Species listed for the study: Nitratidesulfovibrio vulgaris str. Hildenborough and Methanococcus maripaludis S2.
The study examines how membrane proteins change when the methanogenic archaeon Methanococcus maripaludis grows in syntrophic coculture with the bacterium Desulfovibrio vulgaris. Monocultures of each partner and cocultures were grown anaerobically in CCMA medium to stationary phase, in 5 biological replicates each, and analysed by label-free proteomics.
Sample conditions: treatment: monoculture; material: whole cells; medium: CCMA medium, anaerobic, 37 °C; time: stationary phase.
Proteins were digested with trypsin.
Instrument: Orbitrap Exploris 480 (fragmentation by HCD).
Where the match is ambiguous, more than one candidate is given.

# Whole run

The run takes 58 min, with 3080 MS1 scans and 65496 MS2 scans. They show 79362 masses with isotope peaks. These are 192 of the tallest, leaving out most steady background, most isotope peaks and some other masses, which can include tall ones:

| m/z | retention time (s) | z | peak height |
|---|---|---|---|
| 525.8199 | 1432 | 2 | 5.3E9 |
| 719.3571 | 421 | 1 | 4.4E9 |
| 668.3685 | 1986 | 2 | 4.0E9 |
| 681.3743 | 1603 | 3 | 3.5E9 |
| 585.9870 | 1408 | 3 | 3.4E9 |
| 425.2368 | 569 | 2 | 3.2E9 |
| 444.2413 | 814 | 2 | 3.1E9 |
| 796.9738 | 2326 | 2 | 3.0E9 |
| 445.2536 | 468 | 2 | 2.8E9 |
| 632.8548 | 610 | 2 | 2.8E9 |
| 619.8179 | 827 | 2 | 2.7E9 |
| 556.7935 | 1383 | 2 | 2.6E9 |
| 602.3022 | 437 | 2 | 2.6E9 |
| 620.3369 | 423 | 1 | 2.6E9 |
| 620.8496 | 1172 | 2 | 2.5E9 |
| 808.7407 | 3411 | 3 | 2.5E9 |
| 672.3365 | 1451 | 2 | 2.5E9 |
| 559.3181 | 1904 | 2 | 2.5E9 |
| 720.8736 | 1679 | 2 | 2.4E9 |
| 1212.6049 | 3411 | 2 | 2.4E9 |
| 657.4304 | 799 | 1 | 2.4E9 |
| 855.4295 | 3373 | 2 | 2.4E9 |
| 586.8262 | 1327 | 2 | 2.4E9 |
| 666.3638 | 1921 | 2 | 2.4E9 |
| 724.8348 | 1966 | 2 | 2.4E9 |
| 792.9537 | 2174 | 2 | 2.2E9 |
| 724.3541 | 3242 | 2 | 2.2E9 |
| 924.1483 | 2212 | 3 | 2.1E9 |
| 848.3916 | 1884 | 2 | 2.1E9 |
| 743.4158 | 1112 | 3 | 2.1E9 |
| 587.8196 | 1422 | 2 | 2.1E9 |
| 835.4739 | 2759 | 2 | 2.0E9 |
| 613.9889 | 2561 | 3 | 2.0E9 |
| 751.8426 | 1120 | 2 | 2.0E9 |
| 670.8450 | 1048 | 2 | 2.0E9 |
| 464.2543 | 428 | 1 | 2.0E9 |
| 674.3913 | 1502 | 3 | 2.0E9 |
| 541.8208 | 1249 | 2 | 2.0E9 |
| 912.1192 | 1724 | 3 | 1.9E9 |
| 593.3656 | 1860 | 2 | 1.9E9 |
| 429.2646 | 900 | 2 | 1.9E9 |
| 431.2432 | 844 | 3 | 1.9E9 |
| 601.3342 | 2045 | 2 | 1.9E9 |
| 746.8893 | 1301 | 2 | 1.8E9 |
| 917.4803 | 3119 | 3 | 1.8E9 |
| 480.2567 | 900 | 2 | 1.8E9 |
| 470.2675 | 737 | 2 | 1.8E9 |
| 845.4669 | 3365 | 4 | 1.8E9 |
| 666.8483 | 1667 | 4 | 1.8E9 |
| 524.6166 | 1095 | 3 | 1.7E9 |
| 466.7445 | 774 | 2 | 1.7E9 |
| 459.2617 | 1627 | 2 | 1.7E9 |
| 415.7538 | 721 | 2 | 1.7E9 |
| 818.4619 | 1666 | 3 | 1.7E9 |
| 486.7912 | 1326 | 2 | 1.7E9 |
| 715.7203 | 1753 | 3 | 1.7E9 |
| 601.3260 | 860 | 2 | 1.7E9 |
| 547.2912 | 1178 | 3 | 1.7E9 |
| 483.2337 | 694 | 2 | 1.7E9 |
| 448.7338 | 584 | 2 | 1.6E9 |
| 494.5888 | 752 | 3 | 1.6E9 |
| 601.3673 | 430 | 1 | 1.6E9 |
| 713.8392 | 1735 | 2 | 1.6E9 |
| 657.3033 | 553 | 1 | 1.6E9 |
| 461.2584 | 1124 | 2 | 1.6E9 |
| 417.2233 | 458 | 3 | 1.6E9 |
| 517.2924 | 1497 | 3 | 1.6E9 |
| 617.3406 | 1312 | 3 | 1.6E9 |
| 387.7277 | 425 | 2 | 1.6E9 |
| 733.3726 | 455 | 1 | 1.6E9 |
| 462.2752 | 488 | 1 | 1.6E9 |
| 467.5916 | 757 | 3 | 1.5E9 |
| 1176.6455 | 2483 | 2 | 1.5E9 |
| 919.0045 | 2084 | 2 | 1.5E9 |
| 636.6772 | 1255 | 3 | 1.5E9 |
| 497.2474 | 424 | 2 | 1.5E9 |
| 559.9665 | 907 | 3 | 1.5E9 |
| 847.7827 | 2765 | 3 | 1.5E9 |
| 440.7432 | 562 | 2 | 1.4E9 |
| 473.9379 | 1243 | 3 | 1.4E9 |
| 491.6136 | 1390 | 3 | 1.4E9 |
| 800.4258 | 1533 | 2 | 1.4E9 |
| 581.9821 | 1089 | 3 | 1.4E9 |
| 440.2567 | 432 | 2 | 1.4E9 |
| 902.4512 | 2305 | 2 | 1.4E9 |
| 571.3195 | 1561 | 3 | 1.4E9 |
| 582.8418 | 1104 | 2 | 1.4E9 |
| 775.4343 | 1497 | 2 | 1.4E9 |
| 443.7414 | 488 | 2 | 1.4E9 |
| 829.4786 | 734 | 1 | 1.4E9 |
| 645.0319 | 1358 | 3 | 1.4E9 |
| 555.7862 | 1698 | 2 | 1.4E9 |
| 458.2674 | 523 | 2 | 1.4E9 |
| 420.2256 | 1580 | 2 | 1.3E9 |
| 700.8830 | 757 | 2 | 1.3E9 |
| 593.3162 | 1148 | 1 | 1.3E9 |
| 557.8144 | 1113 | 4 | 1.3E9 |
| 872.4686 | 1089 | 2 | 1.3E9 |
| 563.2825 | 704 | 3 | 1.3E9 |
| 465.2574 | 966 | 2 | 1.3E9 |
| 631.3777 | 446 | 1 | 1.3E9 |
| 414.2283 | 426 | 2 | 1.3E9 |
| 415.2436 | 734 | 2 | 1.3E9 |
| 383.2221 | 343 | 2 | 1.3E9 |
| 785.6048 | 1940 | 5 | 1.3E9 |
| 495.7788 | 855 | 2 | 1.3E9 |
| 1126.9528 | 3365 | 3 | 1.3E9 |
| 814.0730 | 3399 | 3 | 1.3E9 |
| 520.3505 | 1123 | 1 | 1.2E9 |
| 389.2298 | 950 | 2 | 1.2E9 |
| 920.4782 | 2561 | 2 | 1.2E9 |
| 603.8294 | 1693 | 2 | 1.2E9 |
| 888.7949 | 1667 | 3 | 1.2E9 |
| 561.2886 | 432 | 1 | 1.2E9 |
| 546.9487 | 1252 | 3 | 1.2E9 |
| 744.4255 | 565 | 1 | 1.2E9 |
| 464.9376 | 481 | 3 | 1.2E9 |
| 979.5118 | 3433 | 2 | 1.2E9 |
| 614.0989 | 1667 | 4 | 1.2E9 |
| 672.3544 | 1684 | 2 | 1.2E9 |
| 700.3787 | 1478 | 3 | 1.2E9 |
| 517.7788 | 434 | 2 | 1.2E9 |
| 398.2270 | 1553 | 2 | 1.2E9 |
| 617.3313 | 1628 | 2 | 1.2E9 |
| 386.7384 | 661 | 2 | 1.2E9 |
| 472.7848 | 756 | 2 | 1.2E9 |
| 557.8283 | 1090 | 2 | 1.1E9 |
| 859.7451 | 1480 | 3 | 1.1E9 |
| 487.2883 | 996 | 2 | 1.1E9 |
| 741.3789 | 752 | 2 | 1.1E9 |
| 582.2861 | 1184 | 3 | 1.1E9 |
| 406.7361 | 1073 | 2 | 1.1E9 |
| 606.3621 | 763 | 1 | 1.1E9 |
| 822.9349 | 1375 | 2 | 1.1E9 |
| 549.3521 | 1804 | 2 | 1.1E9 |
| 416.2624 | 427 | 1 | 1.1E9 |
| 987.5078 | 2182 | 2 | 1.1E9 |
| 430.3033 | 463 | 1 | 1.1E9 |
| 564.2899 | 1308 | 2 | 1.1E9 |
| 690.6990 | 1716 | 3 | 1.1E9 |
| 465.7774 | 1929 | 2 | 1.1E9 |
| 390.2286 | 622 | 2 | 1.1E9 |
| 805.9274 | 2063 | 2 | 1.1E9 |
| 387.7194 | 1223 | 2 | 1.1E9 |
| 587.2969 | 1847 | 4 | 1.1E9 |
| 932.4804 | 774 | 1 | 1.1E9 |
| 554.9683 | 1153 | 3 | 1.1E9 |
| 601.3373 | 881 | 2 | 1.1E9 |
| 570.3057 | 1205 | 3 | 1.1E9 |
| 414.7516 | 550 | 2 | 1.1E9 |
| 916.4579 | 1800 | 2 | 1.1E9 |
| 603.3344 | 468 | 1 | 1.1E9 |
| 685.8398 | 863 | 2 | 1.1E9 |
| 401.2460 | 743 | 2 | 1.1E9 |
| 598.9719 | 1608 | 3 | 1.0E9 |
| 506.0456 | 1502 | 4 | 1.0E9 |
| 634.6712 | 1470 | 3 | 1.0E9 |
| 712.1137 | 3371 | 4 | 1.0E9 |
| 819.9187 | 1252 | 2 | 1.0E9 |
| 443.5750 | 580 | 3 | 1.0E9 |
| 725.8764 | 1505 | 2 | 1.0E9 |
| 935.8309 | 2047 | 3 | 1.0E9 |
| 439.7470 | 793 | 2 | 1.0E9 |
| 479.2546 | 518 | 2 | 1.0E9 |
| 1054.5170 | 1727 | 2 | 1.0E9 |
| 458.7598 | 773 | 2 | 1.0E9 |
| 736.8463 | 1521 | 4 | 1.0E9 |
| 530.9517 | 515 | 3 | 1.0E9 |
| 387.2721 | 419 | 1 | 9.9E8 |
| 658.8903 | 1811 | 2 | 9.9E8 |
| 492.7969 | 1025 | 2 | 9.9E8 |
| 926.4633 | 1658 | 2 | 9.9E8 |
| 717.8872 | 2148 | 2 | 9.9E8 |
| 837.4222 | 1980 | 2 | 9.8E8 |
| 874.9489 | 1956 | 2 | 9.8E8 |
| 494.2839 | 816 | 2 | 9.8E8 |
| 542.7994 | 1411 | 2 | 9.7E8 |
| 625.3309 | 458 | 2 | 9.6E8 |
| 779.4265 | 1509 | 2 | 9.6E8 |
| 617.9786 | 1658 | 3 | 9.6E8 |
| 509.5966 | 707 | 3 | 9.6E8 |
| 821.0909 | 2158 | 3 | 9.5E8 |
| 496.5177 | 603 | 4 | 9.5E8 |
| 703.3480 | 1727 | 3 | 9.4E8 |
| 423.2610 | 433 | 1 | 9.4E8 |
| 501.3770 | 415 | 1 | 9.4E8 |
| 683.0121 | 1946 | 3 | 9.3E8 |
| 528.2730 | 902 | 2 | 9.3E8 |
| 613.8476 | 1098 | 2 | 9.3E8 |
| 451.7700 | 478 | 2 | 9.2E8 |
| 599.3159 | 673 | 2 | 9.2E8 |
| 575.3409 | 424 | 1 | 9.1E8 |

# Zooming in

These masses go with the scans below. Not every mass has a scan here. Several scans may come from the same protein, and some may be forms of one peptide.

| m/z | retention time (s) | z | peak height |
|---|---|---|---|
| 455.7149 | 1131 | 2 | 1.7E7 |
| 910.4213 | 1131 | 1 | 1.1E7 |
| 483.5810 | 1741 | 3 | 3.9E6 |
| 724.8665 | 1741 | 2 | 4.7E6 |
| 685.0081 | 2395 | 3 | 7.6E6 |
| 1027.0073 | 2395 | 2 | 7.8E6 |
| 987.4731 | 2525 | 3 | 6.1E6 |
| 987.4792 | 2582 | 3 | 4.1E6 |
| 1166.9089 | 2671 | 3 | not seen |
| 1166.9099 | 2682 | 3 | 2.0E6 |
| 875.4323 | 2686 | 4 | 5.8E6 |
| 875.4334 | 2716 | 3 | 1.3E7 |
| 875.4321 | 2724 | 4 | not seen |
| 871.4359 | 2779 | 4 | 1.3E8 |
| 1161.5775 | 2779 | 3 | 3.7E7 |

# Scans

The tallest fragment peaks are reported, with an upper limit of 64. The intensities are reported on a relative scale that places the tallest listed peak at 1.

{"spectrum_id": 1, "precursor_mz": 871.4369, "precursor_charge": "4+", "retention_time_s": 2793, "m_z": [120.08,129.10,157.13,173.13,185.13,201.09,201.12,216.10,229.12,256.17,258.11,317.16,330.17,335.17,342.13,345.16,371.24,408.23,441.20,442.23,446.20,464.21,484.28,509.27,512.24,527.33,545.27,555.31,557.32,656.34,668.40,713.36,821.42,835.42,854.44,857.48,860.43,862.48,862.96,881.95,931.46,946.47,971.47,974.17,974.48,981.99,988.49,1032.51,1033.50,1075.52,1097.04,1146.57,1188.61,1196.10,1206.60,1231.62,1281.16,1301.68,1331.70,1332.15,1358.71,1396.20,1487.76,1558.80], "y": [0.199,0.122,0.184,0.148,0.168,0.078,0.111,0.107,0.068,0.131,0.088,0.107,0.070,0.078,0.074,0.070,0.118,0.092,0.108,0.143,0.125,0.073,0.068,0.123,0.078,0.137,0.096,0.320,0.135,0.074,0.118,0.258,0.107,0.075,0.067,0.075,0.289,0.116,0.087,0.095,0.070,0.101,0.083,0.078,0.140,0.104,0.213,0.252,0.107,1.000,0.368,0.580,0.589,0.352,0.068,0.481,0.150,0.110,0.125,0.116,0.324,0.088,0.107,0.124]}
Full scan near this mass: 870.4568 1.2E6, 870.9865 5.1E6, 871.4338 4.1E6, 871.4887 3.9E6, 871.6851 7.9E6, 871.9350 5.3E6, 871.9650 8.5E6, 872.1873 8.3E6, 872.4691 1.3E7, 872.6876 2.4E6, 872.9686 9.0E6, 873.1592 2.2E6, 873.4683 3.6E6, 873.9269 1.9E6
Peptide call: AGSFTVEETVAVVETAEGEKEIMMMQKWPVR
ID confidence: 0.99
Alternative assignments: none in contention
From: A-type ATP synthase subunit A (atpA, Q6LYE7)
Fragment matches: 1146.57 -> y19^2+ | 1231.62 -> y21^2+ | 1097.04 -> y18^2+ | 1196.10 -> y20^2+ | 1032.51 -> y17^2+ | 120.08 -> imm. F | 1281.16 -> y22^2+ | 557.32 -> y4 | 446.20 -> b5-H2O | 371.24 -> y3 | 216.10 -> b3 | 821.42 -> y21^3+ | 981.99 -> y16^2+ | 946.47 -> y15^2+ | 545.27 -> b6-H2O | 881.95 -> y14^2+ | 258.11 -> int. AEG | 1396.20 -> y24^2+ | 464.21 -> b5 | 345.16 -> b4-H2O | 330.17 -> int. TVE | 1206.60 -> y9 | 854.44 -> y22^3+
Likely co-fragmented peptide: AIAEGLLSQFGFTNFK (2+), giving 185.13 -> b2 | 256.17 -> b3 | 408.23 -> y3 | 442.23 -> b5 | 509.27 -> y4 | 555.31 -> b6 | 668.40 -> b7 | 713.36 -> y6 | 860.43 -> y7 | 988.49 -> y8 | 1075.52 -> y9 | 1188.61 -> y10 | 1358.71 -> y12 | 1487.76 -> y13 | 1558.80 -> y14

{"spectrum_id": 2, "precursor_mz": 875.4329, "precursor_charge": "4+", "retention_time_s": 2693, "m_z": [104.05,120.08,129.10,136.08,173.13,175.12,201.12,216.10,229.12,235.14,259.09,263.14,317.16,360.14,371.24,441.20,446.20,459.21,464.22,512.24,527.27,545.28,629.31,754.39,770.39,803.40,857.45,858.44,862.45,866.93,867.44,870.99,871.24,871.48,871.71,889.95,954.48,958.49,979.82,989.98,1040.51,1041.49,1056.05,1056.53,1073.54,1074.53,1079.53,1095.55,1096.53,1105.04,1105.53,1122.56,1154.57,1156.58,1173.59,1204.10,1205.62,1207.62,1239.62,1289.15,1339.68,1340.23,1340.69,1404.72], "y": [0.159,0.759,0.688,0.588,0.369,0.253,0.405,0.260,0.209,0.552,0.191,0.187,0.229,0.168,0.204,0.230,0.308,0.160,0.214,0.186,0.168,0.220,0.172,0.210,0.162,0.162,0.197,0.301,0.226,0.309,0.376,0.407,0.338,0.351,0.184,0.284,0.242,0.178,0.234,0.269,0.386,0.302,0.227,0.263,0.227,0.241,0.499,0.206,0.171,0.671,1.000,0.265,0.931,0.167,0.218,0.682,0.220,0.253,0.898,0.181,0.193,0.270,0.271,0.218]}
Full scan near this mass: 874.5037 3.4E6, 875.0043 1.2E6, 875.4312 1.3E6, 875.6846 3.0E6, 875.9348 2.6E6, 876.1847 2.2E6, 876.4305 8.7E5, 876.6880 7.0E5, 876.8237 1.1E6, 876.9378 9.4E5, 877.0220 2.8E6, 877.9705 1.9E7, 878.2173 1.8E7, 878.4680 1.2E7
Peptide call: AGSFTVEETVAVVETAEGEKEIMM(ox)MQKWPVR
ID confidence: 0.35
Alternative assignments: AGSFTVEETVAVVETAEGEKEIMMM(ox)QKWPVR - 0.30; AGSFTVEETVAVVETAEGEKEIM(ox)MMQKWPVR - 0.25
Same sequence; the site is what is uncertain.
From: A-type ATP synthase subunit A (atpA, Q6LYE7)
Fragment matches, taking the likeliest candidate: 1105.53 -> y18^2+ isotope | 1154.57 -> y19^2+ | 1239.62 -> y21^2+ | 120.08 -> imm. F | 1204.10 -> y20^2+ | 1105.04 -> y18^2+ | 1040.51 -> y17^2+ | 446.20 -> b5-H2O | 889.95 -> y14^2+ | 989.98 -> y16^2+ | 216.10 -> b3 | 175.12 -> y1 | 1207.62 -> y21-CH4SO^2+ | 954.48 -> y15^2+ | 1074.53 -> y8-NH3 | 1073.54 -> b21-H2O^2+ | 545.28 -> b6-H2O | 1173.59 -> b12-H2O | 464.22 -> b5 | 371.24 -> y3 | 1339.68 -> y23^2+ | 1289.15 -> y22^2+ | 1096.53 -> y18-NH3^2+ | 360.14 -> int. EET | 459.21 -> int. TVEE | 104.05 -> imm. M

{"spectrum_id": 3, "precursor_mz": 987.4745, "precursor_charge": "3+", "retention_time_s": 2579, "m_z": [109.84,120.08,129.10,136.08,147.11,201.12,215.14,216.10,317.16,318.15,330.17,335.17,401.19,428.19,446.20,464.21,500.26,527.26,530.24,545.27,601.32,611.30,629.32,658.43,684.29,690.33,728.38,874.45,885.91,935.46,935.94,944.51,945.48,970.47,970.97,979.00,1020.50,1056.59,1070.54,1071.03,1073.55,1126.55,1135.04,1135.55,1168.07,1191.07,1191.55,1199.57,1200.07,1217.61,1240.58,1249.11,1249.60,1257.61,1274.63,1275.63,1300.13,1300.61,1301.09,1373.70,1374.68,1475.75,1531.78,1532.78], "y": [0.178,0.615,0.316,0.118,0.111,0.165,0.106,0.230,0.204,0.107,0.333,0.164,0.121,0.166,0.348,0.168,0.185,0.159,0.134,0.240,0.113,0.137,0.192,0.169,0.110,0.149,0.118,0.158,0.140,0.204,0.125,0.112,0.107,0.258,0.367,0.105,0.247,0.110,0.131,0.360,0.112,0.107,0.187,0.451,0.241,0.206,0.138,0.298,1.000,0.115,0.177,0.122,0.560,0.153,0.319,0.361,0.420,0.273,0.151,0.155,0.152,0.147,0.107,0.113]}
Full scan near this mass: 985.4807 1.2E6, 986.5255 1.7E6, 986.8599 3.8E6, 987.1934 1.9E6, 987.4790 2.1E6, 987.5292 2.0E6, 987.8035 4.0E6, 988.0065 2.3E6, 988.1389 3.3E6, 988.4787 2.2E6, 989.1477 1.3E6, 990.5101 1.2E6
Peptide call: AGSFTVEETVAVVETAEGEKEIMM(ox)MQK
ID confidence: 0.40
Alternative assignments: AGSFTVEETVAVVETAEGEKEIMMM(ox)QK - 0.25; AGSFTVEETVAVVETAEGEKEIM(ox)MMQK - 0.20
Same sequence; the site is what is uncertain.
From: A-type ATP synthase subunit A (atpA, Q6LYE7)
Fragment matches, taking the likeliest candidate: 120.08 -> imm. F | 1135.55 -> y20^2+ isotope | 970.97 -> y17^2+ isotope | 446.20 -> b5-H2O | 330.17 -> int. TVE | 129.10 -> y1-H2O | 1199.57 -> y21^2+ | 970.47 -> y17^2+ | 545.27 -> b6-H2O | 216.10 -> b3 | 1191.07 -> y21-NH3^2+ | 1135.04 -> y20^2+ | 1240.58 -> y10 | 464.21 -> b5 | 1249.11 -> y22^2+ | 147.11 -> y1 | 684.29 -> y5

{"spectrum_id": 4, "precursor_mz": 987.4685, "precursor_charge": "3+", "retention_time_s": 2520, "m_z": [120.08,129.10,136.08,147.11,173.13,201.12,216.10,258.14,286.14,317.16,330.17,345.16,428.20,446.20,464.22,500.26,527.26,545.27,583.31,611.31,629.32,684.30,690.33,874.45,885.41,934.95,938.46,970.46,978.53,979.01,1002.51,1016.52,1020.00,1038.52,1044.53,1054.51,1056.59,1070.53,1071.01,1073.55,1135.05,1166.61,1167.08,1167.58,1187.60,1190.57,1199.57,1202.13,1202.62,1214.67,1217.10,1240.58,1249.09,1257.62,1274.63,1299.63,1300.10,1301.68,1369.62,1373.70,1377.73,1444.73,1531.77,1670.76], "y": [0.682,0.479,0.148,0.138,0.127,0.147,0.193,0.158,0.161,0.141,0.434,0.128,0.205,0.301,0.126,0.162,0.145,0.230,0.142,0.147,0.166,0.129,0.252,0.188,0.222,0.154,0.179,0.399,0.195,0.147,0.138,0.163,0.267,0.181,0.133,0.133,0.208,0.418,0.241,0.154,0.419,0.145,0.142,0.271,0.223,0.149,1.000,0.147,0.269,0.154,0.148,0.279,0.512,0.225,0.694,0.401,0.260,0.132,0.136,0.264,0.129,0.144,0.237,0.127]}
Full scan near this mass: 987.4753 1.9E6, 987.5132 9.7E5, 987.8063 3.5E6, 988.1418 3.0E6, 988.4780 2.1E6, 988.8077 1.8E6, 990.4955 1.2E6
Peptide call: AGSFTVEETVAVVETAEGEKEIMM(ox)MQK
ID confidence: 0.40
Alternative assignments: AGSFTVEETVAVVETAEGEKEIM(ox)MMQK - 0.35; AGSFTVEETVAVVETAEGEKEIMMM(ox)QK - 0.20
Same sequence; the site is what is uncertain.
From: A-type ATP synthase subunit A (atpA, Q6LYE7)
Fragment matches, taking the likeliest candidate: 1199.57 -> y21^2+ | 120.08 -> imm. F | 1249.09 -> y22^2+ | 129.10 -> y1-H2O | 1135.05 -> y20^2+ | 1070.53 -> y19^2+ | 1299.63 -> y23^2+ | 970.46 -> y17^2+ | 446.20 -> b5-H2O | 1240.58 -> y10 | 1167.58 -> y21-CH4SO^2+ | 1020.00 -> y18^2+ | 545.27 -> b6-H2O | 885.41 -> y15^2+ | 216.10 -> b3 | 258.14 -> y2-NH3 | 934.95 -> y16^2+ | 1190.57 -> y21-H2O^2+ | 1217.10 -> y22-CH4SO^2+ | 201.12 -> int. TV | 147.11 -> y1 | 1369.62 -> y11 | 1054.51 -> y8 | 684.30 -> y5 | 345.16 -> b4-H2O | 1670.76 -> y14 | 173.13 -> int. TV-CO | 464.22 -> b5
Likely co-fragmented peptide: TLDISAVSNAQAIADEVEK (2+), giving 330.17 -> b3 | 690.33 -> y6 | 874.45 -> y8 | 1002.51 -> y9 | 1073.55 -> y10 | 1187.60 -> y11 | 1274.63 -> y12 | 1373.70 -> y13 | 1444.73 -> y14 | 1531.77 -> y15

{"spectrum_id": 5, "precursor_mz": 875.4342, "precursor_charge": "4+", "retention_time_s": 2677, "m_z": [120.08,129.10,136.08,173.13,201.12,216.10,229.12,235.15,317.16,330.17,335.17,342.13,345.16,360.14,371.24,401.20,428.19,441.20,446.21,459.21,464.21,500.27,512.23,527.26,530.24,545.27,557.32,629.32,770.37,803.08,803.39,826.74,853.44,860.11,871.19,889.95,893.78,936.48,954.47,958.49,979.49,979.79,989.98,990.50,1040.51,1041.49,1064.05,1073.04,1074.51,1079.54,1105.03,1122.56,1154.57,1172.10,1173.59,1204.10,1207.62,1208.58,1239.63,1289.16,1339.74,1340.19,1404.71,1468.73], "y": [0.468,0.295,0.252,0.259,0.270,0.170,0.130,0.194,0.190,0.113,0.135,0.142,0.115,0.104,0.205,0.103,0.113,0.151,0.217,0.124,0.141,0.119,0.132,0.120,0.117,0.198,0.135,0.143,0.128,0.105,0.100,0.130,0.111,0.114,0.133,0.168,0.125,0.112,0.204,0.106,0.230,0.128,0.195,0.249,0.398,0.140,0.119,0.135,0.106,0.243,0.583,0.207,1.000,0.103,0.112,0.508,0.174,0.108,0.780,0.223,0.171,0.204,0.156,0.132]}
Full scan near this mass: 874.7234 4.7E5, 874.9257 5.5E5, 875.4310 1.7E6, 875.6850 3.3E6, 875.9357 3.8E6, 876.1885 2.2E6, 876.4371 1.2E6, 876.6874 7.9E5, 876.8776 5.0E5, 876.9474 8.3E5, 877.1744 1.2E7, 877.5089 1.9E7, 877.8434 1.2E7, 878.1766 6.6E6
Peptide call: AGSFTVEETVAVVETAEGEKEIMMM(ox)QKWPVR
ID confidence: 0.35
Alternative assignments: AGSFTVEETVAVVETAEGEKEIMM(ox)MQKWPVR - 0.35; AGSFTVEETVAVVETAEGEKEIM(ox)MMQKWPVR - 0.25
Same sequence; the site is what is uncertain.
From: A-type ATP synthase subunit A (atpA, Q6LYE7)
Fragment matches, taking the likeliest candidate: 1154.57 -> y19^2+ | 1239.63 -> y21^2+ | 1105.03 -> y18^2+ | 1204.10 -> y20^2+ | 120.08 -> imm. F | 1040.51 -> y17^2+ | 201.12 -> int. TV | 173.13 -> int. TV-CO | 979.49 -> y25^3+ | 1289.16 -> y22^2+ | 446.21 -> b5-H2O | 1122.56 -> y19-CH4SO^2+ | 371.24 -> y3 | 954.47 -> y15^2+ | 545.27 -> b6-H2O | 989.98 -> y16^2+ | 1207.62 -> y21-CH4SO^2+ | 216.10 -> b3 | 889.95 -> y14^2+ | 342.13 -> int. EET-H2O | 464.21 -> b5 | 557.32 -> y4 | 871.19 -> prec-NH3^4+ | 1468.73 -> y25^2+ | 826.74 -> y21^3+ | 229.12 -> int. VE | 459.21 -> int. TVEE | 345.16 -> b4-H2O | 330.17 -> int. TVE | 936.48 -> y24^3+ | 1173.59 -> b12-H2O | 1074.51 -> b11-H2O | 803.08 -> y20^3+ | 360.14 -> int. EET | 1172.10 -> y20-CH4SO^2+

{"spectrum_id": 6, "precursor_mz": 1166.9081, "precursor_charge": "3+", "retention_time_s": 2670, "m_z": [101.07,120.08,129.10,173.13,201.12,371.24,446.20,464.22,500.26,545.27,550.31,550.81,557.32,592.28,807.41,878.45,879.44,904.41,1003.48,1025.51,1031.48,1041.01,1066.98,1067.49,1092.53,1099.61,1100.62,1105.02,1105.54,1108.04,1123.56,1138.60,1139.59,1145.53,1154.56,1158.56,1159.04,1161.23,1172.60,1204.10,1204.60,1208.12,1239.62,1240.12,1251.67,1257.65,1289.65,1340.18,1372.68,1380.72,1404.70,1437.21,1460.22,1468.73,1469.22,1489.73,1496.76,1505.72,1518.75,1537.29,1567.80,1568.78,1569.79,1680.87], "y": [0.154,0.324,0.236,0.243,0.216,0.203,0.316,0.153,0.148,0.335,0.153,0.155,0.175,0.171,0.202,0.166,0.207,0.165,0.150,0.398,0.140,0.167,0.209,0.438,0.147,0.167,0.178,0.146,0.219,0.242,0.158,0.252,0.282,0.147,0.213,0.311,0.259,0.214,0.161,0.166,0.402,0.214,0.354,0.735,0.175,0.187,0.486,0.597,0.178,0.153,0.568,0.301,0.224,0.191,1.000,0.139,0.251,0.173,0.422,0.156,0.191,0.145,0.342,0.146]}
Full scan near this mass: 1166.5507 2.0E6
Peptide call: AGSFTVEETVAVVETAEGEKEIMM(ox)MQKWPVR
ID confidence: 0.35
Alternative assignments: AGSFTVEETVAVVETAEGEKEIM(ox)MMQKWPVR - 0.30; AGSFTVEETVAVVETAEGEKEIMMM(ox)QKWPVR - 0.25
Same sequence; the site is what is uncertain.
From: A-type ATP synthase subunit A (atpA, Q6LYE7)
Fragment matches, taking the likeliest candidate: 1240.12 -> y21^2+ isotope | 1204.60 -> b23^2+ | 1239.62 -> y21^2+ | 545.27 -> b6-H2O | 120.08 -> imm. F | 446.20 -> b5-H2O | 1460.22 -> y25-NH3^2+ | 1161.23 -> prec-NH3^3+ | 1154.56 -> y19^2+ | 371.24 -> y3 | 1468.73 -> y25^2+ | 557.32 -> y4 | 1204.10 -> y20^2+ | 904.41 -> b9-H2O | 101.07 -> a2 | 464.22 -> b5 | 1003.48 -> b10-H2O | 1092.53 -> b11 | 1105.02 -> y18^2+ | 1568.78 -> y27^2+ | 1031.48 -> y17-H2O^2+

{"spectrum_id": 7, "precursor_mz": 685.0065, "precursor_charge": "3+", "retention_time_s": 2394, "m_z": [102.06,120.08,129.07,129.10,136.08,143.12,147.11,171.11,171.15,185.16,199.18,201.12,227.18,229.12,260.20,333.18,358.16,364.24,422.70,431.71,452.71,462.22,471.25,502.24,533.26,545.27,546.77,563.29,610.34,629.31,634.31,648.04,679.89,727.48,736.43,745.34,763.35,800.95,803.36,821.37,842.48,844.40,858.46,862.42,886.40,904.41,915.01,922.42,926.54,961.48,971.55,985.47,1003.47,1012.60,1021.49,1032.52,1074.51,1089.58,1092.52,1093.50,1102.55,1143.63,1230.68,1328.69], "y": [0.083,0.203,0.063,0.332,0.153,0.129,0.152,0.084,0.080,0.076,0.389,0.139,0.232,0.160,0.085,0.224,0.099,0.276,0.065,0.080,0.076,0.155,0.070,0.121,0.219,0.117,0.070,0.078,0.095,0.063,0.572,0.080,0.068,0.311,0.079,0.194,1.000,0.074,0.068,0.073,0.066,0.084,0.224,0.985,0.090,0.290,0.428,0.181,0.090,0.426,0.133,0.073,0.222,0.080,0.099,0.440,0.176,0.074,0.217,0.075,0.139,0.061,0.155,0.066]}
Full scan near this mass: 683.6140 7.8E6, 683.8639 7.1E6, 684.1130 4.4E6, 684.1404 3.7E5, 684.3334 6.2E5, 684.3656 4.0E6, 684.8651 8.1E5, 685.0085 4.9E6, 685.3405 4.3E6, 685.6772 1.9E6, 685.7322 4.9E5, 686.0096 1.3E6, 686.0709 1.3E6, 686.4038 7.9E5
Peptide call: AGSFTVEETVAVVETAEGEK
ID confidence: 0.99
Alternative assignments: none in contention
From: A-type ATP synthase subunit A (atpA, Q6LYE7)
Fragment matches: 763.35 -> y7 | 862.42 -> y8 | 634.31 -> y6 | 1032.52 -> y10 | 961.48 -> y9 | 129.10 -> y1-H2O | 904.41 -> b9-H2O | 333.18 -> y3 | 1003.47 -> b10-H2O | 533.26 -> y5 | 1092.52 -> b11 | 120.08 -> imm. F | 745.34 -> y7-H2O | 922.42 -> b9 | 1074.51 -> b11-H2O | 229.12 -> int. VE | 462.22 -> y4 | 147.11 -> y1 | 201.12 -> int. TV | 143.12 -> int. VA-CO | 545.27 -> b6-H2O | 358.16 -> int. VEE | 1021.49 -> b10 | 171.11 -> int. VA | 844.40 -> y8-H2O | 102.06 -> imm. E | 431.71 -> y8^2+ | 563.29 -> b6 | 821.37 -> b8 | 803.36 -> b8-H2O | 129.07 -> b2

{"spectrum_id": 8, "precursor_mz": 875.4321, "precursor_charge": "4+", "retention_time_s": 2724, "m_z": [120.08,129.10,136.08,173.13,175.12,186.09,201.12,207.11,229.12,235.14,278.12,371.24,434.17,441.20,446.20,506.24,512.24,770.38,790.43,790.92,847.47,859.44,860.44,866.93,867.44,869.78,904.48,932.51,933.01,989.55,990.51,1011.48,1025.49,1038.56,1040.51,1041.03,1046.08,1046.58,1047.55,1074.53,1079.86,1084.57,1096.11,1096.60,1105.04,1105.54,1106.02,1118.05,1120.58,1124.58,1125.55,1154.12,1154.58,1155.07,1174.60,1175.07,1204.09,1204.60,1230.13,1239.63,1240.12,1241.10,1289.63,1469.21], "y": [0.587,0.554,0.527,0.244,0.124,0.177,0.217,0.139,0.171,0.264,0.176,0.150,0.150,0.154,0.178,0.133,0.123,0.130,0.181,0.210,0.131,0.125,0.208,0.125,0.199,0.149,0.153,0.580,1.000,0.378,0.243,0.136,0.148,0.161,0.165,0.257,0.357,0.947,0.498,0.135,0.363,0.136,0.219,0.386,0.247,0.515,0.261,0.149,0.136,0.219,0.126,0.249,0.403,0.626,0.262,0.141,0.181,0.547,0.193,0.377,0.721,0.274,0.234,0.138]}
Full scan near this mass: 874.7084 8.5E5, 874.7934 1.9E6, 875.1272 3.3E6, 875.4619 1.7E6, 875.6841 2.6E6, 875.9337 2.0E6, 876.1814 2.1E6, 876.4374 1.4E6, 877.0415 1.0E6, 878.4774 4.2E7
Peptide call: AGSFTVEETVAVVETAEGEKEIMM(ox)MQKWPVR
ID confidence: 0.35
Alternative assignments: AGSFTVEETVAVVETAEGEKEIMMM(ox)QKWPVR - 0.30; AGSFTVEETVAVVETAEGEKEIM(ox)MMQKWPVR - 0.20
Same sequence; the site is what is uncertain.
From: A-type ATP synthase subunit A (atpA, Q6LYE7)
Fragment matches, taking the likeliest candidate: 1240.12 -> y21^2+ isotope | 1155.07 -> y19^2+ isotope | 120.08 -> imm. F | 1204.60 -> b23^2+ | 1105.54 -> y18^2+ isotope | 1154.58 -> y19^2+ | 1239.63 -> y21^2+ | 1105.04 -> y18^2+ | 1204.09 -> y20^2+ | 446.20 -> b5-H2O | 1040.51 -> y17^2+ | 371.24 -> y3 | 1074.53 -> b11-H2O | 859.44 -> prec-CH4SO^4+ | 175.12 -> y1

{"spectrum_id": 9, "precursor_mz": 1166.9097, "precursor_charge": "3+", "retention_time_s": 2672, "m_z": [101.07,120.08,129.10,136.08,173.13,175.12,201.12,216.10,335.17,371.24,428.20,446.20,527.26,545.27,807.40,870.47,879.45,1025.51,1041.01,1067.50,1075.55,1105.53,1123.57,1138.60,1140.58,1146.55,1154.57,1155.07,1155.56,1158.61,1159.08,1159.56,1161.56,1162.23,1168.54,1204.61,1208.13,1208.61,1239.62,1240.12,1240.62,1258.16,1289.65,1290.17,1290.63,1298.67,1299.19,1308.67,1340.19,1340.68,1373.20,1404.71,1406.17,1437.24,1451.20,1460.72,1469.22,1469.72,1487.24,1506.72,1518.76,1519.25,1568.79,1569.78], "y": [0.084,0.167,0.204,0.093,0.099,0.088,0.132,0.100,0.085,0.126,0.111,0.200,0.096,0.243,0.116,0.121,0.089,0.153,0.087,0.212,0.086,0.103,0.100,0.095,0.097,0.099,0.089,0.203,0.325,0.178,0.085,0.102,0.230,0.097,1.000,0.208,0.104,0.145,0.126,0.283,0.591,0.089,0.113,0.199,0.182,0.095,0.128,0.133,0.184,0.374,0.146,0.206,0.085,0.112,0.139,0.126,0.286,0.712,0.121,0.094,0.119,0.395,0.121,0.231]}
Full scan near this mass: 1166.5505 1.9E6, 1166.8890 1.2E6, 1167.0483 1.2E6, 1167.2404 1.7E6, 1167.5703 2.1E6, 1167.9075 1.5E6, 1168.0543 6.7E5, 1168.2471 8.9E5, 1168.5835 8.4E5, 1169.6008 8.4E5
Peptide call: AGSFTVEETVAVVETAEGEKEIM(ox)MMQKWPVR
ID confidence: 0.50
Alternative assignments: AGSFTVEETVAVVETAEGEKEIMM(ox)MQKWPVR - 0.05; AGSFTVEETVAVVETAEGEKEIMMM(ox)QKWPVR - 0.05
Same sequence; the site is what is uncertain.
From: A-type ATP synthase subunit A (atpA, Q6LYE7), if the peptide is right
Fragment matches, taking the likeliest candidate: 1240.62 -> y21^2+ 2nd isotope | 1240.12 -> y21^2+ isotope | 545.27 -> b6-H2O | 1155.07 -> y19^2+ isotope | 446.20 -> b5-H2O | 120.08 -> imm. F | 371.24 -> y3 | 1239.62 -> y21^2+ | 1568.79 -> y27^2+ | 216.10 -> b3 | 1154.57 -> y19^2+ | 175.12 -> y1 | 1075.55 -> y8 | 101.07 -> a2

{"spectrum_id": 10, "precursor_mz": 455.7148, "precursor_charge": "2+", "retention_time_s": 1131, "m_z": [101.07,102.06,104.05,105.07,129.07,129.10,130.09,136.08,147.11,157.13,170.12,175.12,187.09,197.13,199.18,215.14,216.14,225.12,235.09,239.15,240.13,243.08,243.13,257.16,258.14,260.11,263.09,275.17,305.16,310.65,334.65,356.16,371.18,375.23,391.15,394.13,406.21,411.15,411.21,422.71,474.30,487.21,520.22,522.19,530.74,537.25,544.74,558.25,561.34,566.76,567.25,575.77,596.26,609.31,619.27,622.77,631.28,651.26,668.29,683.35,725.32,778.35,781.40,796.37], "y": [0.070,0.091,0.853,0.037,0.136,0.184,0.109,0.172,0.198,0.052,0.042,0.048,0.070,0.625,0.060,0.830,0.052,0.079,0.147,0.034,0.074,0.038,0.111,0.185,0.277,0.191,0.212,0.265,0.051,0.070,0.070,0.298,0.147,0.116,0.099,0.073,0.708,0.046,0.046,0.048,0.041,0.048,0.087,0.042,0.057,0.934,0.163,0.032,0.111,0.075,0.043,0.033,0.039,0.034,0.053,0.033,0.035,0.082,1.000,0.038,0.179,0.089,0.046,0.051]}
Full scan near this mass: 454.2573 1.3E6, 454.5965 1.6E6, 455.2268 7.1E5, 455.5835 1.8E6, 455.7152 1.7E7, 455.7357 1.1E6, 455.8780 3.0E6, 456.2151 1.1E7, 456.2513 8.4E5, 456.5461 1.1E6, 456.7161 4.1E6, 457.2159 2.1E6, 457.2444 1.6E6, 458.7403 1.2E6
Peptide call: EIMMMQK
ID confidence: 0.99
Alternative assignments: none in contention
From: A-type ATP synthase subunit A (atpA, Q6LYE7)
Fragment matches: 668.29 -> y5 | 537.25 -> y4 | 104.05 -> imm. M | 215.14 -> a2 | 406.21 -> y3 | 356.16 -> b3-H2O | 258.14 -> y2-NH3 | 275.17 -> y2 | 263.09 -> int. MM | 147.11 -> y1 | 260.11 -> int. MQ | 257.16 -> y2-H2O | 129.10 -> y1-H2O | 235.09 -> int. MM-CO | 243.13 -> b2 | 130.09 -> y1-NH3 | 391.15 -> int. MMQ | 102.06 -> a1 | 520.22 -> y4-NH3 | 651.26 -> y5-NH3 | 225.12 -> b2-H2O | 394.13 -> int. MMM | 101.07 -> imm. Q | 334.65 -> y5^2+ | 487.21 -> b4-H2O | 522.19 -> int. MMMQ

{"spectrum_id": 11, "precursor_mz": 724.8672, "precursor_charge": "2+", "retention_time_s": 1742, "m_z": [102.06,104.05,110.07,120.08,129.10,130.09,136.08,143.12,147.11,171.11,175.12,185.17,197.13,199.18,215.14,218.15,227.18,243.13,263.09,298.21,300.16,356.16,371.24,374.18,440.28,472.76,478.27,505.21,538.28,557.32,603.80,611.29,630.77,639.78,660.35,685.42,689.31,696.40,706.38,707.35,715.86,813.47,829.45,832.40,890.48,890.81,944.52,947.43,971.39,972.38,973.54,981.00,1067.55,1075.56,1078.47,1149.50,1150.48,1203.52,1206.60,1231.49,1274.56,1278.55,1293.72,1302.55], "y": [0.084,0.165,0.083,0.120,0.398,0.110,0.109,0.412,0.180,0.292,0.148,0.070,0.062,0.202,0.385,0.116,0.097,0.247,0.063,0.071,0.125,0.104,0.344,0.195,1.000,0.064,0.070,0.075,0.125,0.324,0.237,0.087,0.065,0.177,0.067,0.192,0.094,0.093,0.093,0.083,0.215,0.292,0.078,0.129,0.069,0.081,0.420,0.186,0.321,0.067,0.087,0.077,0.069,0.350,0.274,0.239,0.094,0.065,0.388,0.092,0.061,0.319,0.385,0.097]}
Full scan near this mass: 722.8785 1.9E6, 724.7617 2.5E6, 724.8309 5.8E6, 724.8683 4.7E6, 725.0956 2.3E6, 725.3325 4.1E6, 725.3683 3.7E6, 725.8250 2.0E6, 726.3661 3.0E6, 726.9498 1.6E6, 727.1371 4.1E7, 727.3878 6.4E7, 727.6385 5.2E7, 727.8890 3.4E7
Relative to scan 10, the neutral mass is about 538.30 Da heavier. Shared peaks include that scan's b2. Moved by the same mass: that scan's y1 to 685.42 (y5 here), y2 to 813.47 (y6 here), y3 to 944.52 (y7 here), y4 to 1075.56 (y8 here), y5 to 1206.60 (y9 here).
Peptide call: EIMMMQKWPVR
ID confidence: 0.99
Alternative assignments: none in contention
From: A-type ATP synthase subunit A (atpA, Q6LYE7)
Fragment matches: 944.52 -> y7 | 1206.60 -> y9 | 215.14 -> a2 | 1075.56 -> y8 | 371.24 -> y3 | 557.32 -> y4 | 813.47 -> y6 | 243.13 -> b2 | 603.80 -> y9^2+ | 715.86 -> prec-H2O^2+ | 374.18 -> b3 | 685.42 -> y5 | 104.05 -> imm. M | 175.12 -> y1 | 538.28 -> y8^2+ | 356.16 -> b3-H2O | 102.06 -> a1 | 505.21 -> b4 | 660.35 -> y10^2+ | 472.76 -> y7^2+ | 263.09 -> int. MM | 197.13 -> int. PV

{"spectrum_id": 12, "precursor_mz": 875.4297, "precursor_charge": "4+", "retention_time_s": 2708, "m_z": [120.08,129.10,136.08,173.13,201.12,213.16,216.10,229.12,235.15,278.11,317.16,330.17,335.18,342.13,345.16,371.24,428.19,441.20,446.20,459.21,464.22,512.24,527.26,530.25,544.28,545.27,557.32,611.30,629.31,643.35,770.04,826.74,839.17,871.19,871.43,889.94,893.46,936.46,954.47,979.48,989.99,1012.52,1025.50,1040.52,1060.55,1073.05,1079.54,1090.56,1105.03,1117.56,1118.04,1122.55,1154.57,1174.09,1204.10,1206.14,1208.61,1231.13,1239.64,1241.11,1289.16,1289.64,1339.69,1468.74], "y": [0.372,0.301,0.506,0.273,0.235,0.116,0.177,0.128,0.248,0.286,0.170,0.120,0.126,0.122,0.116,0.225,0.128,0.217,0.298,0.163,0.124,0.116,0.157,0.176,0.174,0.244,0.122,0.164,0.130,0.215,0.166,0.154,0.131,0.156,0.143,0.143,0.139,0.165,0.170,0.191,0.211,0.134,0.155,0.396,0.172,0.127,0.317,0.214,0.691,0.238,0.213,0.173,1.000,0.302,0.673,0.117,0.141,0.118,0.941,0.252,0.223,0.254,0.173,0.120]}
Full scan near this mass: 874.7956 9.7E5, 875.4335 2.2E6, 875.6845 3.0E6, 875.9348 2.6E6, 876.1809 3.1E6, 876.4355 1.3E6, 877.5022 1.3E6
Peptide call: AGSFTVEETVAVVETAEGEKEIMMM(ox)QKWPVR
ID confidence: 0.35
Alternative assignments: AGSFTVEETVAVVETAEGEKEIMM(ox)MQKWPVR - 0.35; AGSFTVEETVAVVETAEGEKEIM(ox)MMQKWPVR - 0.25
Same sequence; the site is what is uncertain.
From: A-type ATP synthase subunit A (atpA, Q6LYE7)
Fragment matches, taking the likeliest candidate: 1154.57 -> y19^2+ | 1239.64 -> y21^2+ | 1105.03 -> y18^2+ | 1204.10 -> y20^2+ | 1040.52 -> y17^2+ | 120.08 -> imm. F | 446.20 -> b5-H2O | 173.13 -> int. TV-CO | 545.27 -> b6-H2O | 201.12 -> int. TV | 371.24 -> y3 | 1289.16 -> y22^2+ | 989.99 -> y16^2+ | 979.48 -> y25^3+ | 216.10 -> b3 | 1339.69 -> y23^2+ | 954.47 -> y15^2+ | 770.04 -> y19^3+ | 936.46 -> y24^3+ | 459.21 -> int. TVEE | 871.19 -> prec-NH3^4+ | 826.74 -> y21^3+ | 871.43 -> prec-NH3^4+ isotope | 889.94 -> y14^2+ | 893.46 -> y23^3+ | 1012.52 -> y26^3+ | 229.12 -> int. VE | 464.22 -> b5 | 557.32 -> y4 | 1468.74 -> y25^2+ | 1231.13 -> y21-NH3^2+ | 345.16 -> b4-H2O

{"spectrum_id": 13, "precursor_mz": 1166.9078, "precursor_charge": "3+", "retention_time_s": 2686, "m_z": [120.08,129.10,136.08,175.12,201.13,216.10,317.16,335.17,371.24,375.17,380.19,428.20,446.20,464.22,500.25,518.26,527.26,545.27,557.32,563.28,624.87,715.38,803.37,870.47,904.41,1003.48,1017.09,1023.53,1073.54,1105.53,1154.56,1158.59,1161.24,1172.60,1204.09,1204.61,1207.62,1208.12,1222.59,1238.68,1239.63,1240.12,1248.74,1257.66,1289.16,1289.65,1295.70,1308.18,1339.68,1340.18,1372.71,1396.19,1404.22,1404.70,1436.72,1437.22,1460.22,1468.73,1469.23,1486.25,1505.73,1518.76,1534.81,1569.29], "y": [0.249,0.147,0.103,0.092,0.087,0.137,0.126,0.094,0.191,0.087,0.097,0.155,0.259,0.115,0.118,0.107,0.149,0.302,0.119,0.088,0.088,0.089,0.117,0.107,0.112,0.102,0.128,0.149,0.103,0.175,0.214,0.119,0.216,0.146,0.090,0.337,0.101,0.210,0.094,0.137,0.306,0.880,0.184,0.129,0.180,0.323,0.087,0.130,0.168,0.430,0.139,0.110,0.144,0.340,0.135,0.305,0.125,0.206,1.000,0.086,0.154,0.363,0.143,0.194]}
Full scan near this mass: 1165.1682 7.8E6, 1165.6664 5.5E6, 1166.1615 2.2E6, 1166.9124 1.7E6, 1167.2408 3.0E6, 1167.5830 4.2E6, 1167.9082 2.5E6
Peptide call: AGSFTVEETVAVVETAEGEKEIMMM(ox)QKWPVR
ID confidence: 0.40
Alternative assignments: AGSFTVEETVAVVETAEGEKEIMM(ox)MQKWPVR - 0.30; AGSFTVEETVAVVETAEGEKEIM(ox)MMQKWPVR - 0.20
Same sequence; the site is what is uncertain.
From: A-type ATP synthase subunit A (atpA, Q6LYE7)
Fragment matches, taking the likeliest candidate: 1340.18 -> y23^2+ isotope | 1289.65 -> y22^2+ isotope | 1239.63 -> y21^2+ | 1437.22 -> y25-CH4SO^2+ isotope | 545.27 -> b6-H2O | 446.20 -> b5-H2O | 120.08 -> imm. F | 1161.24 -> prec-NH3^3+ | 1154.56 -> y19^2+ | 1208.12 -> y21-CH4SO^2+ isotope | 1468.73 -> y25^2+ | 371.24 -> y3 | 1289.16 -> y22^2+ | 1339.68 -> y23^2+ | 1404.22 -> y24^2+ | 216.10 -> b3 | 1436.72 -> y25-CH4SO^2+ | 1460.22 -> y25-NH3^2+ | 557.32 -> y4 | 1158.59 -> y9-CH4SO | 803.37 -> b8-H2O | 464.22 -> b5 | 904.41 -> b9-H2O | 1003.48 -> b10-H2O | 1207.62 -> y21-CH4SO^2+ | 1222.59 -> y9 | 175.12 -> y1 | 1204.09 -> y20^2+ | 563.28 -> b6

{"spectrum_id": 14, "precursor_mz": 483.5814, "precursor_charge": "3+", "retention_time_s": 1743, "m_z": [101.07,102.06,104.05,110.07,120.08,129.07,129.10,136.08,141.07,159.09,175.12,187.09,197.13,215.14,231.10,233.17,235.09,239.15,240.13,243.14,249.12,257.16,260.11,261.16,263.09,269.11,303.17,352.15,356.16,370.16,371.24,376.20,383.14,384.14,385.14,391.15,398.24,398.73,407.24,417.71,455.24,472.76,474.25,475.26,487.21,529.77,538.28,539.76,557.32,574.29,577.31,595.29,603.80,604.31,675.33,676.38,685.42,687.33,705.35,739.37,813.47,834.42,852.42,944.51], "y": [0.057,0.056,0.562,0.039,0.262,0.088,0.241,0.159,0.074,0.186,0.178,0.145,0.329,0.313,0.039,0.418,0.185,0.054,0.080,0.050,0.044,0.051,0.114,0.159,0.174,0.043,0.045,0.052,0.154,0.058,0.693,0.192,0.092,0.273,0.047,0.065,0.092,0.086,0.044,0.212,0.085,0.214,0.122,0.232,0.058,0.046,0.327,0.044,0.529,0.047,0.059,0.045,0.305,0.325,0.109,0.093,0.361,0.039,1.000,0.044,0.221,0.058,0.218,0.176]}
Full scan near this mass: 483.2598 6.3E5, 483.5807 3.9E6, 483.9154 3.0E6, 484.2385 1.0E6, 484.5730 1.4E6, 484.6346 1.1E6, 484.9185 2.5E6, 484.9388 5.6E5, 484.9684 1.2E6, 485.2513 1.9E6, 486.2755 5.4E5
Same neutral mass as scan 11, at another charge and at about the same time. Shared peaks include that scan's y3, y4, y5, y6, y7, y7^2+, y8^2+ and y9^2+.
Peptide call: EIMMMQKWPVR
ID confidence: 0.99
Alternative assignments: none in contention
From: A-type ATP synthase subunit A (atpA, Q6LYE7)
Fragment matches: 371.24 -> y3 | 104.05 -> imm. M | 557.32 -> y4 | 685.42 -> y5 | 197.13 -> int. PV | 538.28 -> y8^2+ | 604.31 -> y9^2+ isotope | 215.14 -> a2 | 603.80 -> y9^2+ | 813.47 -> y6 | 472.76 -> y7^2+ | 159.09 -> imm. W | 235.09 -> int. MM-CO | 175.12 -> y1 | 944.51 -> y7 | 263.09 -> int. MM | 356.16 -> b3-H2O | 260.11 -> int. MQ | 398.73 -> y6-NH3^2+ | 391.15 -> int. MMQ | 487.21 -> b4-H2O | 101.07 -> imm. Q | 102.06 -> a1 | 257.16 -> y2-NH3 | 243.14 -> b2 | 574.29 -> int. MQKW | 529.77 -> y8-NH3^2+ | 595.29 -> y9-NH3^2+ | 407.24 -> y6^2+

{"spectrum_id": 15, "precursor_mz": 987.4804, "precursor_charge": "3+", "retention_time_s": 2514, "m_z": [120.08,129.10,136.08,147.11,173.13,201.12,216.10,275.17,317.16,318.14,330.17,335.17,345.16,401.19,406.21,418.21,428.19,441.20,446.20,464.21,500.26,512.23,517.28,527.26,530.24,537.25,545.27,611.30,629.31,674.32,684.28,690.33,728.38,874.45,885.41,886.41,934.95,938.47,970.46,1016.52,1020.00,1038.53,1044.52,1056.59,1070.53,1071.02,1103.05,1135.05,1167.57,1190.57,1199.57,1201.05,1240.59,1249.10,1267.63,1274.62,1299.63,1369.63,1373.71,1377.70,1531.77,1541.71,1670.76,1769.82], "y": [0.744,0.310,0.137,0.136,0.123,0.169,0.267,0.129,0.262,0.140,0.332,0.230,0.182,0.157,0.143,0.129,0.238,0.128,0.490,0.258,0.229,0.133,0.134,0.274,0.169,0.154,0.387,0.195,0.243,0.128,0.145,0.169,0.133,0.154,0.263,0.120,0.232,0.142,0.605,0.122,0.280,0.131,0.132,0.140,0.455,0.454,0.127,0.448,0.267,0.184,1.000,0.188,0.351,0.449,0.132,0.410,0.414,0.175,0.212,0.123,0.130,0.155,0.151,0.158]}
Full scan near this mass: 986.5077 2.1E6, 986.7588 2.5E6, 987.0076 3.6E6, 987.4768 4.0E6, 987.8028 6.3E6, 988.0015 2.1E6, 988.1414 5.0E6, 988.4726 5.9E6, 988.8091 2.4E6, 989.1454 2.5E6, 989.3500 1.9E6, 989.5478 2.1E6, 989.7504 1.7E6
Compared with scan 1, this peptide measures about 522.30 Da lighter. Recurring here: that scan's b3 and b5. Moved by the same mass, divided by the ion's charge: that scan's y19^2+ to 885.41 (y15^2+ here), y20^2+ to 934.95 (y16^2+ here), y21^2+ to 970.46 (y17^2+ here), y22^2+ to 1020.00 (y18^2+ here), y24^2+ to 1135.05 (y20^2+ here).
Peptide call: AGSFTVEETVAVVETAEGEKEIM(ox)MMQK
ID confidence: 0.85
Alternative assignments: AGSFTVEETVAVVETAEGEKEIMM(ox)MQK - 0.05
Same sequence; the site is what is uncertain.
From: A-type ATP synthase subunit A (atpA, Q6LYE7)
Fragment matches, taking the likeliest candidate: 1199.57 -> y21^2+ | 120.08 -> imm. F | 970.46 -> y17^2+ | 446.20 -> b5-H2O | 1070.53 -> y19^2+ | 1249.10 -> y22^2+ | 1135.05 -> y20^2+ | 1299.63 -> y23^2+ | 545.27 -> b6-H2O | 1240.59 -> y10 | 129.10 -> y1-H2O | 1020.00 -> y18^2+ | 216.10 -> b3 | 1167.57 -> y21-CH4SO^2+ | 885.41 -> y15^2+ | 464.21 -> b5 | 934.95 -> y16^2+ | 1190.57 -> y21-H2O^2+ | 345.16 -> b4-H2O | 1369.63 -> y11 | 201.12 -> int. TV | 1769.82 -> y15 | 1541.71 -> y13 | 537.25 -> y4 | 1670.76 -> y14 | 684.28 -> y5 | 406.21 -> y3 | 938.47 -> y17-CH4SO^2+ | 147.11 -> y1 | 1267.63 -> y23-CH4SO^2+ | 1038.53 -> y19-CH4SO^2+ | 275.17 -> y2 | 674.32 -> b7-H2O | 1103.05 -> y20-CH4SO^2+ | 173.13 -> int. TV-CO
Likely co-fragmented peptide: TLDISAVSNAQAIADEVEK (2+), giving 330.17 -> b3 | 690.33 -> y6 | 874.45 -> y8 | 1274.62 -> y12 | 1531.77 -> y15

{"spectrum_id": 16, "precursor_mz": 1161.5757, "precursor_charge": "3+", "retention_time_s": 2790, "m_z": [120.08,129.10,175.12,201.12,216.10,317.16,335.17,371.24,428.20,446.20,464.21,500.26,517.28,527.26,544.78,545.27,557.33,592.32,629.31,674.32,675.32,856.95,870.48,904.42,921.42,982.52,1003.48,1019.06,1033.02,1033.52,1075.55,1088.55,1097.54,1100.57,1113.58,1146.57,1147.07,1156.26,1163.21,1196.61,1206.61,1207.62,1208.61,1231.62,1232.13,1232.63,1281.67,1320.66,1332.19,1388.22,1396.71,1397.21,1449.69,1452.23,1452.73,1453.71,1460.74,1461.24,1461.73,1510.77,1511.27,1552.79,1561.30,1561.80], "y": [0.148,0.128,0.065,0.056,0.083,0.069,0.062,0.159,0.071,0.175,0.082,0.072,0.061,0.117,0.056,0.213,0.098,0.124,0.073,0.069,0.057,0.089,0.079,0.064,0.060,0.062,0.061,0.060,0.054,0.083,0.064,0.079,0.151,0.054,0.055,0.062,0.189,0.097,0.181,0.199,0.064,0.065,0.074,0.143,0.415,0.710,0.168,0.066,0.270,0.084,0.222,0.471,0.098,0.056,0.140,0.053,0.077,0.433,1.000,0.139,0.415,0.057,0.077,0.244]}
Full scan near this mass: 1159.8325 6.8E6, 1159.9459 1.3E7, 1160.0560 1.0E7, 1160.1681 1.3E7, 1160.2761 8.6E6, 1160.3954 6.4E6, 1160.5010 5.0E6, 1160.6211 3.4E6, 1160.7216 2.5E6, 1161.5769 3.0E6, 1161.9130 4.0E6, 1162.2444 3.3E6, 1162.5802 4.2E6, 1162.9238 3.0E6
Same neutral mass as scan 1, in a different charge state and at about the same time. The peaks in common include that scan's b3, b5, y3, y4, y9, y19^2+ and y21^2+.
Peptide call: AGSFTVEETVAVVETAEGEKEIMMMQKWPVR
ID confidence: 0.90
Alternative assignments: none in contention
From: A-type ATP synthase subunit A (atpA, Q6LYE7)
Fragment matches: 545.27 -> b6-H2O | 446.20 -> b5-H2O | 371.24 -> y3 | 120.08 -> imm. F | 1231.62 -> y21^2+ | 1452.73 -> y25-NH3^2+ isotope | 557.33 -> y4 | 216.10 -> b3 | 464.21 -> b5 | 1460.74 -> y25^2+ | 1208.61 -> y9 2nd isotope | 674.32 -> b7-H2O | 175.12 -> y1 | 1207.62 -> y9 isotope | 1206.61 -> y9 | 904.42 -> b9-H2O | 1075.55 -> y8 | 1146.57 -> y19^2+ | 1003.48 -> b10-H2O | 1452.23 -> y25-NH3^2+

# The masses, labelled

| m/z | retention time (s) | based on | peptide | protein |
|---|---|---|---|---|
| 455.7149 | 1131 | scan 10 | EIMMMQK | atpA |
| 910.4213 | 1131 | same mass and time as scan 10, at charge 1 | EIMMMQK | atpA |
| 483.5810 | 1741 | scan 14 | EIMMMQKWPVR | atpA |
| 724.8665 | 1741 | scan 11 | EIMMMQKWPVR | atpA |
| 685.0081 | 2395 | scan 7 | AGSFTVEETVAVVETAEGEK | atpA |
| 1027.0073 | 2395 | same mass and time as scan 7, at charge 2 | AGSFTVEETVAVVETAEGEK | atpA |
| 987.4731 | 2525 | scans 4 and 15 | AGSFTVEETVAVVETAEGEKEIM(ox)MMQK (site uncertain) | atpA |
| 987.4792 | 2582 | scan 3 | AGSFTVEETVAVVETAEGEKEIMM(ox)MQK (site uncertain) | atpA |
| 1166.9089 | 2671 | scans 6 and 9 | AGSFTVEETVAVVETAEGEKEIM(ox)MMQKWPVR (only a guess) | atpA, if the peptide is right |
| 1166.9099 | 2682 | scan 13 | AGSFTVEETVAVVETAEGEKEIMMM(ox)QKWPVR (site uncertain) | atpA |
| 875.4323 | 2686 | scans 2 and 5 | AGSFTVEETVAVVETAEGEKEIMMM(ox)QKWPVR (site uncertain) | atpA |
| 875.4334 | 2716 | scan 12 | AGSFTVEETVAVVETAEGEKEIMMM(ox)QKWPVR (site uncertain) | atpA |
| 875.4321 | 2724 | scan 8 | AGSFTVEETVAVVETAEGEKEIMM(ox)MQKWPVR (site uncertain) | atpA |
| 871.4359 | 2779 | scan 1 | AGSFTVEETVAVVETAEGEKEIMMMQKWPVR | atpA |
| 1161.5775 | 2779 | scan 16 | AGSFTVEETVAVVETAEGEKEIMMMQKWPVR | atpA |

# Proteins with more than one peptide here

- Scans 1, 2, 3, 4, 5, 6, 7, 8, 10, 11, 12, 13, 14, 15 and 16: 5 peptides of A-type ATP synthase subunit A (atpA, Q6LYE7). These scans cover residues 164-194 of its 586 residues. Scan 9 may belong here too.